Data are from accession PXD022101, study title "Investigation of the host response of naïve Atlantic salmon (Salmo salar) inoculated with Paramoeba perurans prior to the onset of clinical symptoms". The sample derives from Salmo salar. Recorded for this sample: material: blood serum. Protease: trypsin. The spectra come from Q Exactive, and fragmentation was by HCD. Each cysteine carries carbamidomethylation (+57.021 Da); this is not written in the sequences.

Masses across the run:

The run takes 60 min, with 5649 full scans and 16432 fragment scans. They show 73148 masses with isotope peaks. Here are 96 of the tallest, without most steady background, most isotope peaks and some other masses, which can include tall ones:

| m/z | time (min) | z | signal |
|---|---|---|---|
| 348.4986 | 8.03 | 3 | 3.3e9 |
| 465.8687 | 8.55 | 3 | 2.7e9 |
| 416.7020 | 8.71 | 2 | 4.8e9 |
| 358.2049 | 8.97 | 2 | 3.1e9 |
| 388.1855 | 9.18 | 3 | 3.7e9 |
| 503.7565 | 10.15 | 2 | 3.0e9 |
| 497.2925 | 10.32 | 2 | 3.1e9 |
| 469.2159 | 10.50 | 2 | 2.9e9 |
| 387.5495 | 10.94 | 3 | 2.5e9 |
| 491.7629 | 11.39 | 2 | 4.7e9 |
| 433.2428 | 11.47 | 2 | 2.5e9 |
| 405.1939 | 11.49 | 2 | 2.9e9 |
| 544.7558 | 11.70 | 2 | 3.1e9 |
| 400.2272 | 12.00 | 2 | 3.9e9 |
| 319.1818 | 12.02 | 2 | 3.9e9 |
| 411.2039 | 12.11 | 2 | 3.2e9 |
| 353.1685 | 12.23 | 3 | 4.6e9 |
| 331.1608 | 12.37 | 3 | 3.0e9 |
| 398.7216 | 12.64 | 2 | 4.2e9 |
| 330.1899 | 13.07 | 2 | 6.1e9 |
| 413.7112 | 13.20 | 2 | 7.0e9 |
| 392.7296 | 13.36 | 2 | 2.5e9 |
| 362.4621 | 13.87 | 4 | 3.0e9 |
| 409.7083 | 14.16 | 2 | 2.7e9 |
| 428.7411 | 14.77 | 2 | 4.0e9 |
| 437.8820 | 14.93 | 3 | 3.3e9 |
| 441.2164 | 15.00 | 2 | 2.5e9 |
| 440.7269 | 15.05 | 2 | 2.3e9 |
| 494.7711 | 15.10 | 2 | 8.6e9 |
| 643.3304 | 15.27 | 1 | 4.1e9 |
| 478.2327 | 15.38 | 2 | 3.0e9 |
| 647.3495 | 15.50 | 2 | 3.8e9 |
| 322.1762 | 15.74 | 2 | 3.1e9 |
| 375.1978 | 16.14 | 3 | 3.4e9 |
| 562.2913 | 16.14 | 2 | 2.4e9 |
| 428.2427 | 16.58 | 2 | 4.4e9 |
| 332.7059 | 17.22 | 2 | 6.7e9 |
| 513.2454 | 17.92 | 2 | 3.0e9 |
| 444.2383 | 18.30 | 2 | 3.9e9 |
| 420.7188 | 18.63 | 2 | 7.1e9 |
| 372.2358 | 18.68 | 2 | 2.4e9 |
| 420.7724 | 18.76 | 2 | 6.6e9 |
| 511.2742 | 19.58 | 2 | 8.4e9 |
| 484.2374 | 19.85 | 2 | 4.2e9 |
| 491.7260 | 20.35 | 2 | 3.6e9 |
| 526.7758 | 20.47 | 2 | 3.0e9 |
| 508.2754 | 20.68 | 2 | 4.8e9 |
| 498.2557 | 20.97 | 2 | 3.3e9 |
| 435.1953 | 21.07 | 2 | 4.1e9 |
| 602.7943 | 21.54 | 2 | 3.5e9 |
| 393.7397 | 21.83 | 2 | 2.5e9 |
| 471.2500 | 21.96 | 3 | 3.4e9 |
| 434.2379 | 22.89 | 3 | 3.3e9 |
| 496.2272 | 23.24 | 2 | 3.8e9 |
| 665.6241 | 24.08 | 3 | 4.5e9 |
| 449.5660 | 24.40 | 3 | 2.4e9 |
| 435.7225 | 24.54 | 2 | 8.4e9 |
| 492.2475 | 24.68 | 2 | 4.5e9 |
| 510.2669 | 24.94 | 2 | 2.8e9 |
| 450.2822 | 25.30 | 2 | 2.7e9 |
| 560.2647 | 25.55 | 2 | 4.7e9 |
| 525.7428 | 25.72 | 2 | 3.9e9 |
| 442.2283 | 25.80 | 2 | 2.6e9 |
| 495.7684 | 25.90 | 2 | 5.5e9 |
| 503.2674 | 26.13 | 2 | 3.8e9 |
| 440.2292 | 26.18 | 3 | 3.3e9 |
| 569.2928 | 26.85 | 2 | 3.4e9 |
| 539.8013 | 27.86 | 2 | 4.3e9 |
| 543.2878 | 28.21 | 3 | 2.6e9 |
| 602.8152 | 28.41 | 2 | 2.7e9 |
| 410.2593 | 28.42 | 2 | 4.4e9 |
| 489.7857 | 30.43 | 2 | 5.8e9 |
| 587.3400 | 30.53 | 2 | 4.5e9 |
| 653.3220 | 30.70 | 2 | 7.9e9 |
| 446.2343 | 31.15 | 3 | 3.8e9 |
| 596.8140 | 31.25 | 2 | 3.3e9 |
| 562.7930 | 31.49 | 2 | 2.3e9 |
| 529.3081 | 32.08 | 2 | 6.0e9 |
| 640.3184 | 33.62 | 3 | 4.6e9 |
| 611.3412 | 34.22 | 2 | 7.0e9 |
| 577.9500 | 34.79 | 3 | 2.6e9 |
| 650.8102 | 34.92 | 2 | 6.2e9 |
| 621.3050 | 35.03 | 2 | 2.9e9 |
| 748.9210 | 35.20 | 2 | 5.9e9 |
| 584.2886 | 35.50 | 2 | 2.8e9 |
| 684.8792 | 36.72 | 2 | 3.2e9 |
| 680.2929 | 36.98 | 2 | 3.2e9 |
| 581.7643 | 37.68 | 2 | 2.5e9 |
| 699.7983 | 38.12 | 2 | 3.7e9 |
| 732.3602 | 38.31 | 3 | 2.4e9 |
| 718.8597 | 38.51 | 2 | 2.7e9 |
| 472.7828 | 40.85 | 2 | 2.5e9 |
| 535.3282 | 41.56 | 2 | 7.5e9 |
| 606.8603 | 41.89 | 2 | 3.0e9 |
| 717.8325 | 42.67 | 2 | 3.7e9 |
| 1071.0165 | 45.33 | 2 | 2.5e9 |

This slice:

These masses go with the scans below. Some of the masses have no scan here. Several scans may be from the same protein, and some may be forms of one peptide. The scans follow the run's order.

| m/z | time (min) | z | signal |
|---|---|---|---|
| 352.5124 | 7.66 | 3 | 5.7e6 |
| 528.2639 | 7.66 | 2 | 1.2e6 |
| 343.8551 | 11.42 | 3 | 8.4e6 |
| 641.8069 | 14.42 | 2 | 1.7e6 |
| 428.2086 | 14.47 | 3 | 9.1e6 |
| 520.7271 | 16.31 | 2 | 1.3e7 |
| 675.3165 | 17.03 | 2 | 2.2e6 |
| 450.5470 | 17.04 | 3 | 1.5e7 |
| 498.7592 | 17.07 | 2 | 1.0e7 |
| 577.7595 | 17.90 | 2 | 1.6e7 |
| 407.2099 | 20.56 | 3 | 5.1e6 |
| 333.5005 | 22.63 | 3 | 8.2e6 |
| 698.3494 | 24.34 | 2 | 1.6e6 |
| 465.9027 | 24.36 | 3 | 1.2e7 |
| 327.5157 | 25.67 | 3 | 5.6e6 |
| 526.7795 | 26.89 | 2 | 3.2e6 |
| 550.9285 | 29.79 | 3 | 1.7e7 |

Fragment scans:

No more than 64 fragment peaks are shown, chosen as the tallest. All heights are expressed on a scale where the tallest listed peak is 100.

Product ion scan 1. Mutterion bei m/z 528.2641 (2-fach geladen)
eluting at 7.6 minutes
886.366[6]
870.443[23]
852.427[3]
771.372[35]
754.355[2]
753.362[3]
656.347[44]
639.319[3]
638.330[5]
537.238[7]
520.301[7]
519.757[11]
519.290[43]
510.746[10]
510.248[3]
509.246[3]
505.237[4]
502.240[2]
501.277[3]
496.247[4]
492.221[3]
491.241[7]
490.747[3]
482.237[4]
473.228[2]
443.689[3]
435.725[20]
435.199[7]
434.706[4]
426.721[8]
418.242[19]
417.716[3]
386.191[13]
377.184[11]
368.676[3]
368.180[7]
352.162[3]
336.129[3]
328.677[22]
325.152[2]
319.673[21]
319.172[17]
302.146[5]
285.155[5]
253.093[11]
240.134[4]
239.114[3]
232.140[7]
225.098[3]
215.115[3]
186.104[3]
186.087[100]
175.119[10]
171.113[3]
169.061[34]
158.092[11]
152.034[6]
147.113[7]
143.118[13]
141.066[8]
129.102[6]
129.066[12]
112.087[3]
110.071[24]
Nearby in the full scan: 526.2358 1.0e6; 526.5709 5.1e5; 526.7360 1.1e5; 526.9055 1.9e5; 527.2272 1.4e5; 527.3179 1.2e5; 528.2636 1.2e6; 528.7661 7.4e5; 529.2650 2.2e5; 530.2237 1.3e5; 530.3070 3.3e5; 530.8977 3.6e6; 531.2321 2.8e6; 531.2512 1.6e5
Plausible peptides:
* GQVDHTVSGR	near certain
Source protein: Hepatocyte growth factor-like protein isoform X1 (LOC106566001, A0A1S3LE48)
Annotated peaks: [(110.071, "imm H"), (112.087, "imm R-NH3"), (158.092, "a2"), (169.061, "b2-NH3"), (175.119, "y1"), (186.087, "b2"), (215.115, "y2-NH3"), (225.098, "int(DH-CO)"), (232.140, "y2"), (239.114, "int(HT)"), (253.093, "int(DH)"), (285.155, "b3"), (302.146, "y3-NH3"), (319.172, "y3"), (319.673, "y6-H2O++"), (328.677, "y6++"), (352.162, "int(VDH)"), (377.184, "y7-H2O++"), (386.191, "y7++"), (418.242, "y4"), (426.721, "y8-H2O++"), (435.725, "y8++"), (490.747, "y9-H2O++"), (491.241, "y9-NH3++"), (501.277, "y5-H2O"), (509.246, "a5"), (519.290, "y5"), (519.757, "prec-NH3++"), (537.238, "b5"), (638.330, "y6-H2O"), (639.319, "y6-NH3"), (656.347, "y6"), (753.362, "y7-H2O"), (771.372, "y7"), (852.427, "y8-H2O"), (870.443, "y8")]

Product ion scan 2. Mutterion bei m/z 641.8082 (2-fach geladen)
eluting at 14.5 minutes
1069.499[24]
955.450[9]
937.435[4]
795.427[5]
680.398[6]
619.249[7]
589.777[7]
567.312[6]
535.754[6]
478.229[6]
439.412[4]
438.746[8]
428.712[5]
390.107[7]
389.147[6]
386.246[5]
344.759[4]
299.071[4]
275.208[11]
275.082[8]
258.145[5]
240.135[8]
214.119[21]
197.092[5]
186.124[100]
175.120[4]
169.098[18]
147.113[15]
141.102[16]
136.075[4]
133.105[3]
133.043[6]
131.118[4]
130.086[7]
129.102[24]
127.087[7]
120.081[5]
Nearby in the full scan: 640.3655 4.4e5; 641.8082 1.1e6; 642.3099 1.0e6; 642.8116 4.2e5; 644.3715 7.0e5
Plausible peptides:
* NVNCDLYEKK	near certain
Source protein: Hepatocyte growth factor-like protein isoform X1 (LOC106566001, A0A1S3LE48)
Annotated peaks: [(129.102, "y1-H2O"), (130.086, "y1-NH3"), (133.043, "imm C(cam)"), (136.075, "imm Y"), (147.113, "y1"), (186.124, "a2"), (197.092, "b2-NH3"), (214.119, "b2"), (240.135, "int(EK-H2O)"), (258.145, "int(EK)"), (275.082, "int(NC)"), (275.208, "y2"), (389.147, "int(CDL)"), (390.107, "int(NCD)"), (478.229, "y7++"), (567.312, "y4"), (680.398, "y5"), (795.427, "y6"), (955.450, "y7"), (1069.499, "y8")]

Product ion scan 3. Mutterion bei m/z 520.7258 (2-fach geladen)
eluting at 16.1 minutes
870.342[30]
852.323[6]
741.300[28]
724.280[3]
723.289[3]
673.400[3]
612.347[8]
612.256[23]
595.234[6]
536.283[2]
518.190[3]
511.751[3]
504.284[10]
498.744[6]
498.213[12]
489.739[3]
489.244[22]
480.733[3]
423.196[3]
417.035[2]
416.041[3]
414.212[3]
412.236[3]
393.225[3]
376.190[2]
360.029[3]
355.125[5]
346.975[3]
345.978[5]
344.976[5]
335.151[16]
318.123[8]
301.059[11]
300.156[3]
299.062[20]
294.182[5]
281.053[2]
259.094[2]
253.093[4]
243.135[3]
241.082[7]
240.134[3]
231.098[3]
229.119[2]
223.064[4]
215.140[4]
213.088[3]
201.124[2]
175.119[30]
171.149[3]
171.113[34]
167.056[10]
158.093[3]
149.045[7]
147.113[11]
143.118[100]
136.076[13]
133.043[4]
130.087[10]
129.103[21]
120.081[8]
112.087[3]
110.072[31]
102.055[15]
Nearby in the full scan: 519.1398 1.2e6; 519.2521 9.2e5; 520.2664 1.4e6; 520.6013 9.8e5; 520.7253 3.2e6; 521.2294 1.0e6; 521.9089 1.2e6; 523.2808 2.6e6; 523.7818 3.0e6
Plausible peptides:
* GLEENYCR	near certain
Source protein: Hepatocyte growth factor-like protein isoform X1 (LOC106566001, A0A1S3LE48)
Annotated peaks: [(102.055, "imm E"), (112.087, "imm R-NH3"), (133.043, "imm C(cam)"), (136.076, "imm Y"), (143.118, "a2"), (158.093, "y1-NH3"), (171.113, "b2"), (175.119, "y1"), (215.140, "int(LE-CO)"), (231.098, "int(EE-CO)"), (241.082, "int(EE-H2O)"), (243.135, "int(LE)"), (259.094, "int(EE)"), (300.156, "b3"), (318.123, "y2-NH3"), (335.151, "y2"), (498.213, "y3"), (595.234, "y4-NH3"), (612.256, "y4"), (723.289, "y5-H2O"), (724.280, "y5-NH3"), (741.300, "y5"), (870.342, "y6")]

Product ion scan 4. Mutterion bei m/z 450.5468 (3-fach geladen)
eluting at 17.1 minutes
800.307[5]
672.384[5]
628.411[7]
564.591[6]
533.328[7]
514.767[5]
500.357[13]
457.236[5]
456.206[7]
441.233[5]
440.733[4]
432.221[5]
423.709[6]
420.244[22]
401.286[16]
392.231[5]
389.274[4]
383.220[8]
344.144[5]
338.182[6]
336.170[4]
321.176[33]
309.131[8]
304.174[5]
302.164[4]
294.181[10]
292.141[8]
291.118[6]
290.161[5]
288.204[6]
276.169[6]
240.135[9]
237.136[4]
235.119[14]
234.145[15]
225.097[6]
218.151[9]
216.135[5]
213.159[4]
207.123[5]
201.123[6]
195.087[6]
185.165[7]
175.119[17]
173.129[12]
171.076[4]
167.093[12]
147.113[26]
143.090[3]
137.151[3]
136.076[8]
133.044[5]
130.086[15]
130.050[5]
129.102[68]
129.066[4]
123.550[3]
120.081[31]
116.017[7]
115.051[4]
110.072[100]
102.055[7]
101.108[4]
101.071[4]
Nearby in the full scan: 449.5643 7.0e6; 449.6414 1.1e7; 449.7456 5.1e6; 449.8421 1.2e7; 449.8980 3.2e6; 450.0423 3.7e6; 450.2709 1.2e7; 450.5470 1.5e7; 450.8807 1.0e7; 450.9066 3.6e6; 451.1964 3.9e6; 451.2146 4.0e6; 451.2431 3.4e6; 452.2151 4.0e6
Plausible peptides:
* GNHFCGGSLVSSK	near certain
Source protein: Hepatocyte growth factor-like protein isoform X1 (LOC106566001, A0A1S3LE48)
Annotated peaks: [(101.108, "imm K"), (110.072, "imm H"), (115.051, "int(GG)"), (120.081, "imm F"), (129.102, "y1-H2O"), (130.086, "y1-NH3"), (133.044, "imm C(cam)"), (147.113, "y1"), (173.129, "int(SL-CO)"), (185.165, "int(LV-CO)"), (201.123, "int(SL)"), (213.159, "int(LV)"), (216.135, "y2-H2O"), (234.145, "y2"), (291.118, "b3-H2O"), (309.131, "b3"), (321.176, "y3"), (420.244, "y4"), (533.328, "y5")]

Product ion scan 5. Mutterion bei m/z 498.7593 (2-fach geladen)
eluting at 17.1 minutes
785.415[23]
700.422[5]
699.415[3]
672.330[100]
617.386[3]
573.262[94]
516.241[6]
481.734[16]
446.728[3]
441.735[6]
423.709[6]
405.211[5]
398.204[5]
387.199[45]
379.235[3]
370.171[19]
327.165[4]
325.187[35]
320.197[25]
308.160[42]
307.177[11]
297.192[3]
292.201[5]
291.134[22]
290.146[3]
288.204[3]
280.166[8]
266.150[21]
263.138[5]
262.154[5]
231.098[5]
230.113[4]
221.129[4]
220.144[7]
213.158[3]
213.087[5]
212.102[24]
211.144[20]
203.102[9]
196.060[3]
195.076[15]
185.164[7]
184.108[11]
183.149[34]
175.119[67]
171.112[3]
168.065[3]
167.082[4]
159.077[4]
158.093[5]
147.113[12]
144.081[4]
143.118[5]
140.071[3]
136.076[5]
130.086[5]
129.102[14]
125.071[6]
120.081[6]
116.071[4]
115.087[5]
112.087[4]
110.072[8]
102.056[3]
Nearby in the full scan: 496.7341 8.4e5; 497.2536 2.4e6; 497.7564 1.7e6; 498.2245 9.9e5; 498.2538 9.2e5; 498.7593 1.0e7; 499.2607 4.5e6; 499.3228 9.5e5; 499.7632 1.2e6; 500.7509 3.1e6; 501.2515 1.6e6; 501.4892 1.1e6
Plausible peptides:
* NPIVGEPDR	near certain
Source protein: Hepatocyte growth factor-like protein isoform X1 (LOC106566001, A0A1S3LE48)
Annotated peaks: [(102.056, "imm E"), (112.087, "imm R-NH3"), (158.093, "y1-NH3"), (175.119, "y1"), (183.149, "int(PI-CO)"), (184.108, "a2"), (185.164, "int(IV-CO)"), (195.076, "b2-NH3"), (211.144, "int(PI)"), (212.102, "b2"), (213.087, "int(PD)"), (213.158, "int(IV)"), (290.146, "y2"), (297.192, "a3"), (307.177, "b3-H2O"), (308.160, "b3-NH3"), (325.187, "b3"), (370.171, "y3-NH3"), (387.199, "y3"), (441.735, "y8++"), (516.241, "y4"), (573.262, "y5"), (672.330, "y6"), (785.415, "y7")]

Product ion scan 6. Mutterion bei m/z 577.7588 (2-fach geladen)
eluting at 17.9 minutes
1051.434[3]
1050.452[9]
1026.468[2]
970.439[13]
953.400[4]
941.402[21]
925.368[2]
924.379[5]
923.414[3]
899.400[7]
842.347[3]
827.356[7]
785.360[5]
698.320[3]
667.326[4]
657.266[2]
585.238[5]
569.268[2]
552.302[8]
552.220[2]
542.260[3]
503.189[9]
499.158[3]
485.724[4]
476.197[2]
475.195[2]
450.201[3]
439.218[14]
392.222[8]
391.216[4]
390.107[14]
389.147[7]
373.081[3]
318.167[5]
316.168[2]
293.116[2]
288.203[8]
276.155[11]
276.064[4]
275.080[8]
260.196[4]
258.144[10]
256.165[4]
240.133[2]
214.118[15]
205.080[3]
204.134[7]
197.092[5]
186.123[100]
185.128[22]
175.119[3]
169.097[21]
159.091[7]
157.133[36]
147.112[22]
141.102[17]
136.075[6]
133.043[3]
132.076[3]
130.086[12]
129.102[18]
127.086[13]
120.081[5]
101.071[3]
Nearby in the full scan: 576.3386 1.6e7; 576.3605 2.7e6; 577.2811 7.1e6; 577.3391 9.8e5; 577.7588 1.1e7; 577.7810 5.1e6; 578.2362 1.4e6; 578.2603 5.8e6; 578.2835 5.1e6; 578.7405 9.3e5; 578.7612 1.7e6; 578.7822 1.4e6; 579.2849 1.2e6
Relative to scan 2, the neutral mass is about 128.10 Da lighter. The peaks in common include scan 2's b2 and y1. Shifted by that mass: that scan's y4 to 439.218 (y3 here), y5 to 552.302 (y4 here), y6 to 667.326 (y5 here), y7 to 827.356 (y6 here), y8 to 941.402 (y7 here).
Plausible peptides:
* NVNCDLYEK	near certain
Source protein: Hepatocyte growth factor-like protein isoform X1 (LOC106566001, A0A1S3LE48)
Annotated peaks: [(129.102, "y1-H2O"), (130.086, "y1-NH3"), (133.043, "imm C(cam)"), (136.075, "imm Y"), (147.112, "y1"), (186.123, "a2"), (197.092, "b2-NH3"), (214.118, "b2"), (258.144, "y2-H2O"), (275.080, "int(NC)"), (276.064, "int(CD)"), (276.155, "y2"), (389.147, "int(CDL)"), (390.107, "int(NCD)"), (439.218, "y3"), (503.189, "int(NCDL)"), (552.302, "y4"), (667.326, "y5"), (827.356, "y6"), (924.379, "y7-NH3"), (941.402, "y7")]

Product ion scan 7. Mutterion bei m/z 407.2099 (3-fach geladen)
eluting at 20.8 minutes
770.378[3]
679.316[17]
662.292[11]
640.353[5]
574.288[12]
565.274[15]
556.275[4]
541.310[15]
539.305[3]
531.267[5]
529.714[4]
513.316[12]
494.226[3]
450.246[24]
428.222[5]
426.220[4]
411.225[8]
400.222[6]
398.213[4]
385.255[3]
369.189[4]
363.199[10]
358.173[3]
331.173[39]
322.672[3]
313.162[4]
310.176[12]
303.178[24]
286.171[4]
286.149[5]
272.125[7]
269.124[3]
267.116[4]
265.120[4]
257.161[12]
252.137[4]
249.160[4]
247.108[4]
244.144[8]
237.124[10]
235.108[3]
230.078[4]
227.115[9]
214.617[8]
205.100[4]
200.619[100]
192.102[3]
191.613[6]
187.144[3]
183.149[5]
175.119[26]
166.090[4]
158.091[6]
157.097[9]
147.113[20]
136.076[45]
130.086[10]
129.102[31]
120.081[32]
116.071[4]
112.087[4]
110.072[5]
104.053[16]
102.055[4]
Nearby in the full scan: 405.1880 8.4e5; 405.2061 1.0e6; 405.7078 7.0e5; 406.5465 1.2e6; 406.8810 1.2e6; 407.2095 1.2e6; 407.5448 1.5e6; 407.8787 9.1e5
Plausible peptides:
* SRSPLNDFQR	near certain
Source protein: a variant or close relative of Hepatocyte growth factor-like protein isoform X1 (LOC106566001, A0A1S3LE48)
Annotated peaks: [(112.087, "imm R-NH3"), (120.081, "imm F"), (158.091, "y1-NH3"), (166.090, "b3++"), (175.119, "y1"), (214.617, "b4++"), (227.115, "b2-NH3"), (244.144, "b2"), (286.149, "y2-NH3"), (303.178, "y2"), (313.162, "b3-H2O"), (331.173, "b3"), (428.222, "b4"), (450.246, "y3"), (513.316, "a5"), (541.310, "b5"), (565.274, "y4"), (662.292, "y5-NH3"), (679.316, "y5"), (770.378, "b7")]

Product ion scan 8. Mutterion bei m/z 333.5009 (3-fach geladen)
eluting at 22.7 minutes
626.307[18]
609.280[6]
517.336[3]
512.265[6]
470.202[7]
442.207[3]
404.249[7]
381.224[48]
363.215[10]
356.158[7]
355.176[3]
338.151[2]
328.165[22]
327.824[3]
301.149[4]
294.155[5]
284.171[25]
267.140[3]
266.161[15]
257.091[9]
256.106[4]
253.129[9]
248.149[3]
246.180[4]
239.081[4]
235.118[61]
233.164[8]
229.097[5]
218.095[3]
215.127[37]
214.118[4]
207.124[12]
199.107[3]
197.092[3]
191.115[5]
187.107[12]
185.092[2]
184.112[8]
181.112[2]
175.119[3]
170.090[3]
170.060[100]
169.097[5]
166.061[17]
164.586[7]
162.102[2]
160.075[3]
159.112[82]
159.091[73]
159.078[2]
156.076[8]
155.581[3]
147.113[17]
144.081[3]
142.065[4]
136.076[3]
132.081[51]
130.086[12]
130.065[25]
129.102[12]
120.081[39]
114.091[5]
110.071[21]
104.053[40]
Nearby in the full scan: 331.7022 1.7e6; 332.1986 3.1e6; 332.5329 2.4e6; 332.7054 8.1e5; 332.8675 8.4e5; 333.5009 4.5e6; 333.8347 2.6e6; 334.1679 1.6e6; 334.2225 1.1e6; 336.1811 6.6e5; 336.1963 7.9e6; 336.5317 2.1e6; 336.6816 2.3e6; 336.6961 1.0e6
Plausible peptides:
* WSVNMPHK	near certain
Source protein: Hepatocyte growth factor-like protein isoform X1 (LOC106566001, A0A1S3LE48)
Annotated peaks: [(104.053, "imm M"), (110.071, "imm H"), (129.102, "y1-H2O"), (130.086, "y1-NH3"), (147.113, "y1"), (159.091, "imm W"), (191.115, "y3++"), (256.106, "b2-H2O"), (266.161, "y2-H2O"), (284.171, "y2"), (301.149, "int(SVN)"), (327.824, "prec-NH3+++"), (355.176, "b3-H2O"), (363.215, "y3-H2O"), (381.224, "y3"), (470.202, "b4-NH3"), (512.265, "y4"), (609.280, "y5-NH3"), (626.307, "y5")]

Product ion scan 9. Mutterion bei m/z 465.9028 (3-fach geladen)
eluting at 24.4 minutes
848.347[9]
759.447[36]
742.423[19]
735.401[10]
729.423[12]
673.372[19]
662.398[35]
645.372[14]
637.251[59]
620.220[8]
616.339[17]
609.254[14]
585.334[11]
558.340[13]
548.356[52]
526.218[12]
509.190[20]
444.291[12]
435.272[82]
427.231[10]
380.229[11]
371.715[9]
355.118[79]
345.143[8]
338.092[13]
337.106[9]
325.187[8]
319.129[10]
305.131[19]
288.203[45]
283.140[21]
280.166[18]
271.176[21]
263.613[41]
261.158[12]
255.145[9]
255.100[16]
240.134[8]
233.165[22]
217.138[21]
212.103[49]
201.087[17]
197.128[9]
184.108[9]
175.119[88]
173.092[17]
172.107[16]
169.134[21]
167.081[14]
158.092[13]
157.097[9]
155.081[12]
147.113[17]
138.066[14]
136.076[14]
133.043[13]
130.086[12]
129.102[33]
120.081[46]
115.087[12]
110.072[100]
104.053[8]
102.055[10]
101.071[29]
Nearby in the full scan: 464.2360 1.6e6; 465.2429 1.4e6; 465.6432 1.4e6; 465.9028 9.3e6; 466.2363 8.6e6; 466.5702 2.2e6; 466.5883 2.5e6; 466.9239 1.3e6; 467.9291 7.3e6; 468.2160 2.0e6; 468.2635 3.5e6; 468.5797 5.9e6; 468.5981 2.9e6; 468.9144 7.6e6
Plausible peptides:
* CGHPGQPNIFIR	near certain
Source protein: Hepatocyte growth factor-like protein isoform X1 (LOC106566001, A0A1S3LE48)
Annotated peaks: [(101.071, "imm Q"), (110.072, "imm H"), (120.081, "imm F"), (133.043, "a1"), (155.081, "int(PG)"), (158.092, "y1-NH3"), (175.119, "y1"), (184.108, "int(PN-CO)"), (212.103, "int(PN)"), (233.165, "int(IF-CO)"), (255.100, "b5++"), (261.158, "int(IF)"), (271.176, "y2-NH3"), (283.140, "int(PGQ)"), (288.203, "y2"), (319.129, "b6++"), (325.187, "int(PNI)"), (337.106, "b3-H2O"), (355.118, "b3"), (371.715, "y6-NH3++"), (380.229, "y6++"), (435.272, "y3"), (509.190, "b5"), (548.356, "y4"), (609.254, "a6"), (620.220, "b6-NH3"), (637.251, "b6"), (645.372, "y5-NH3"), (662.398, "y5"), (742.423, "y6-NH3"), (759.447, "y6"), (848.347, "b8")]

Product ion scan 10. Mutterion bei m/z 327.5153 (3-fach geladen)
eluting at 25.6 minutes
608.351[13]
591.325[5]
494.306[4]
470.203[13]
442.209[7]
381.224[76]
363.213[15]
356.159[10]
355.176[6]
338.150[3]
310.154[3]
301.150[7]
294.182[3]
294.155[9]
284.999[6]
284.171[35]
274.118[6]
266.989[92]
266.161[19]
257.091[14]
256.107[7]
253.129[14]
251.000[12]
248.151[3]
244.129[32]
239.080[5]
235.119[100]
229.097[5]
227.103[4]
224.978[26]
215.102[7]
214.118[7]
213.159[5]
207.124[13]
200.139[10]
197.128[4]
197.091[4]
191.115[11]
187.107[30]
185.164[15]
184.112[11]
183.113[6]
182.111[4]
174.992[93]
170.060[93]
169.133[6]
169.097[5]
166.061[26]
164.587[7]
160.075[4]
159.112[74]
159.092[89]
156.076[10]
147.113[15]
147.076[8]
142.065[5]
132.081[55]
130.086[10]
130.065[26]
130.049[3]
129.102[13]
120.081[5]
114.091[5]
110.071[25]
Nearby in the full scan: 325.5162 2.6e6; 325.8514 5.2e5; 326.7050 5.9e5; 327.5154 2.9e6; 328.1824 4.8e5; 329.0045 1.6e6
Plausible peptides:
* WSVNIPHK	near certain
Source protein: a variant or close relative of Hepatocyte growth factor-like protein isoform X1 (LOC106566001, A0A1S3LE48)
Annotated peaks: [(110.071, "imm H"), (129.102, "y1-H2O"), (130.086, "y1-NH3"), (147.113, "y1"), (159.092, "imm W"), (191.115, "y3++"), (256.107, "b2-H2O"), (266.161, "y2-H2O"), (274.118, "b2"), (284.171, "y2"), (301.150, "int(SVN)"), (355.176, "b3-H2O"), (363.213, "y3-H2O"), (381.224, "y3"), (470.203, "b4-NH3"), (494.306, "y4"), (591.325, "y5-NH3"), (608.351, "y5")]

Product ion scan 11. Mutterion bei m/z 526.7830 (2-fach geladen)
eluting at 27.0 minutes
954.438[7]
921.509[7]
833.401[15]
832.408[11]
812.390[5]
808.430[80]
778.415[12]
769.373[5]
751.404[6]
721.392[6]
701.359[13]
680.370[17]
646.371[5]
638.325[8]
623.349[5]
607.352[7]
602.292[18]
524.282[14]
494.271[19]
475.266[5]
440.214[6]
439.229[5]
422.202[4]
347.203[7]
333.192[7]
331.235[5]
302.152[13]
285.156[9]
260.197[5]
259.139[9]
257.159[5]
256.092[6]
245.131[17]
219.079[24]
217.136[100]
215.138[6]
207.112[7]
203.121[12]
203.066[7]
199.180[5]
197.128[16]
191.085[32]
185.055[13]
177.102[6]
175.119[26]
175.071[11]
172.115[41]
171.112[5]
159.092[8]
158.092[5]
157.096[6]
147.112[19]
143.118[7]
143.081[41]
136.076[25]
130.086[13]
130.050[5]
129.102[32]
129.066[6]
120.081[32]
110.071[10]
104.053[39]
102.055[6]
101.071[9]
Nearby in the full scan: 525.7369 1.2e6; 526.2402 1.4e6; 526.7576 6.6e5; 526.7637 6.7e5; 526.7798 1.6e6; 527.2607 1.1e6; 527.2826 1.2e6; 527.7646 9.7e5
Plausible peptides:
* MLGAGVYVSR	near certain
Source protein: PARP catalytic domain-containing protein (LOC106610310, A0A1S3SL63)
Annotated peaks: [(104.053, "imm M"), (136.076, "imm Y"), (158.092, "y1-NH3"), (175.119, "y1"), (217.136, "a2"), (245.131, "b2"), (285.156, "int(GAGV)"), (302.152, "b3"), (524.282, "y4"), (623.349, "y5"), (680.370, "y6"), (751.404, "y7"), (808.430, "y8"), (921.509, "y9")]

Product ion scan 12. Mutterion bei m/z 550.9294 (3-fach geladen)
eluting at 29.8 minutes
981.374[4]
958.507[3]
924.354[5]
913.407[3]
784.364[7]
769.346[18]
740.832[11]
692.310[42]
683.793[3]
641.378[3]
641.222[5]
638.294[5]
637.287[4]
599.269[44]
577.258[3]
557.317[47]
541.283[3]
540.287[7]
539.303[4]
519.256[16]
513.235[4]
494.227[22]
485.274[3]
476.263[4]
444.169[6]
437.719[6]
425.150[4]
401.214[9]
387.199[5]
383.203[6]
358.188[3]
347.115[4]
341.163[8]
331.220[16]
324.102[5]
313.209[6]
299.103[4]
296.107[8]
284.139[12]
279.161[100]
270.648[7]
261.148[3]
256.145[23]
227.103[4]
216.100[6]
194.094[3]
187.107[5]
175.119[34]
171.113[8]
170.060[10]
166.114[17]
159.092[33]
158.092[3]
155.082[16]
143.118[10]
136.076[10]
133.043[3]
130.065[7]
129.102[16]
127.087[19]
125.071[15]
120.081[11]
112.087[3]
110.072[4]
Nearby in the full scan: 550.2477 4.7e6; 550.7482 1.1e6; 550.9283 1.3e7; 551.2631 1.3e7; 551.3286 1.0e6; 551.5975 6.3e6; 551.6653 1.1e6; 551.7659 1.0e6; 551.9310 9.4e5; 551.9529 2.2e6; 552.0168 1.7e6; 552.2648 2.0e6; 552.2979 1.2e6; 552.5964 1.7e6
Plausible peptides:
* IGPWCYTTDPERR	near certain
Source protein: Hepatocyte growth factor-like protein isoform X1 (LOC106566001, A0A1S3LE48)
Annotated peaks: [(112.087, "imm R-NH3"), (127.087, "int(GP-CO)"), (133.043, "imm C(cam)"), (136.076, "imm Y"), (143.118, "a2"), (155.082, "int(GP)"), (158.092, "y1-NH3"), (159.092, "imm W"), (166.114, "y2++"), (171.113, "b2"), (175.119, "y1"), (227.103, "int(PE)"), (256.145, "int(PW-CO)"), (270.648, "y4-NH3++"), (279.161, "y4++"), (284.139, "int(PW)"), (296.107, "int(CY-CO)"), (313.209, "y2-H2O"), (324.102, "int(CY)"), (331.220, "y2"), (341.163, "int(GPW)"), (347.115, "int(WC)"), (383.203, "int(PER)"), (387.199, "y6++"), (425.150, "int(CYT)"), (437.719, "y7++"), (444.169, "int(PWC)"), (494.227, "y11+++"), (513.235, "y12+++"), (519.256, "y8++"), (539.303, "y4-H2O"), (540.287, "y4-NH3"), (557.317, "y4"), (599.269, "y9++"), (683.793, "y10-NH3++"), (692.310, "y10++"), (740.832, "y11++"), (769.346, "y12++")]

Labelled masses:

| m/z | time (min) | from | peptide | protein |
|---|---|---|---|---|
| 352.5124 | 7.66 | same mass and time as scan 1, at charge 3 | GQVDHTVSGR | Hepatocyte growth factor-like protein isoform X1 (A0A1S3LE48) |
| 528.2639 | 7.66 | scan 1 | GQVDHTVSGR | Hepatocyte growth factor-like protein isoform X1 (A0A1S3LE48) |
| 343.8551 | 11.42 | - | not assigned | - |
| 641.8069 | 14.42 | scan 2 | NVNCDLYEKK | Hepatocyte growth factor-like protein isoform X1 (A0A1S3LE48) |
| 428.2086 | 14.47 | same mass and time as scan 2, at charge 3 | NVNCDLYEKK | Hepatocyte growth factor-like protein isoform X1 (A0A1S3LE48) |
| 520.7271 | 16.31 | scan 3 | GLEENYCR | Hepatocyte growth factor-like protein isoform X1 (A0A1S3LE48) |
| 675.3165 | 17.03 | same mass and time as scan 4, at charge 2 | GNHFCGGSLVSSK | Hepatocyte growth factor-like protein isoform X1 (A0A1S3LE48) |
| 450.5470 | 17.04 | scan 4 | GNHFCGGSLVSSK | Hepatocyte growth factor-like protein isoform X1 (A0A1S3LE48) |
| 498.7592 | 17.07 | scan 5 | NPIVGEPDR | Hepatocyte growth factor-like protein isoform X1 (A0A1S3LE48) |
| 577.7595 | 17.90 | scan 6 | NVNCDLYEK | Hepatocyte growth factor-like protein isoform X1 (A0A1S3LE48) |
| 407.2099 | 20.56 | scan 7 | SRSPLNDFQR | a variant or close relative of Hepatocyte growth factor-like protein isoform X1 (A0A1S3LE48) |
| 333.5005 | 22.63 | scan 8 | WSVNMPHK | Hepatocyte growth factor-like protein isoform X1 (A0A1S3LE48) |
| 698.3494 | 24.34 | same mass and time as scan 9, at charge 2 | CGHPGQPNIFIR | Hepatocyte growth factor-like protein isoform X1 (A0A1S3LE48) |
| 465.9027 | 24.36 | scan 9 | CGHPGQPNIFIR | Hepatocyte growth factor-like protein isoform X1 (A0A1S3LE48) |
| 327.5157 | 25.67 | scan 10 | WSVNIPHK | a variant or close relative of Hepatocyte growth factor-like protein isoform X1 (A0A1S3LE48) |
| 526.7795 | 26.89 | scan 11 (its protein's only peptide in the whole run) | MLGAGVYVSR | PARP catalytic domain-containing protein (A0A1S3SL63) (rests on one peptide) |
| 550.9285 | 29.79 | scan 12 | IGPWCYTTDPERR | Hepatocyte growth factor-like protein isoform X1 (A0A1S3LE48) |

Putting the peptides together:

- Scans 1, 2, 3, 4, 5, 6, 7, 8, 9, 10 and 12: 11 peptides of Hepatocyte growth factor-like protein isoform X1 (LOC106566001, A0A1S3LE48) or of its close relatives.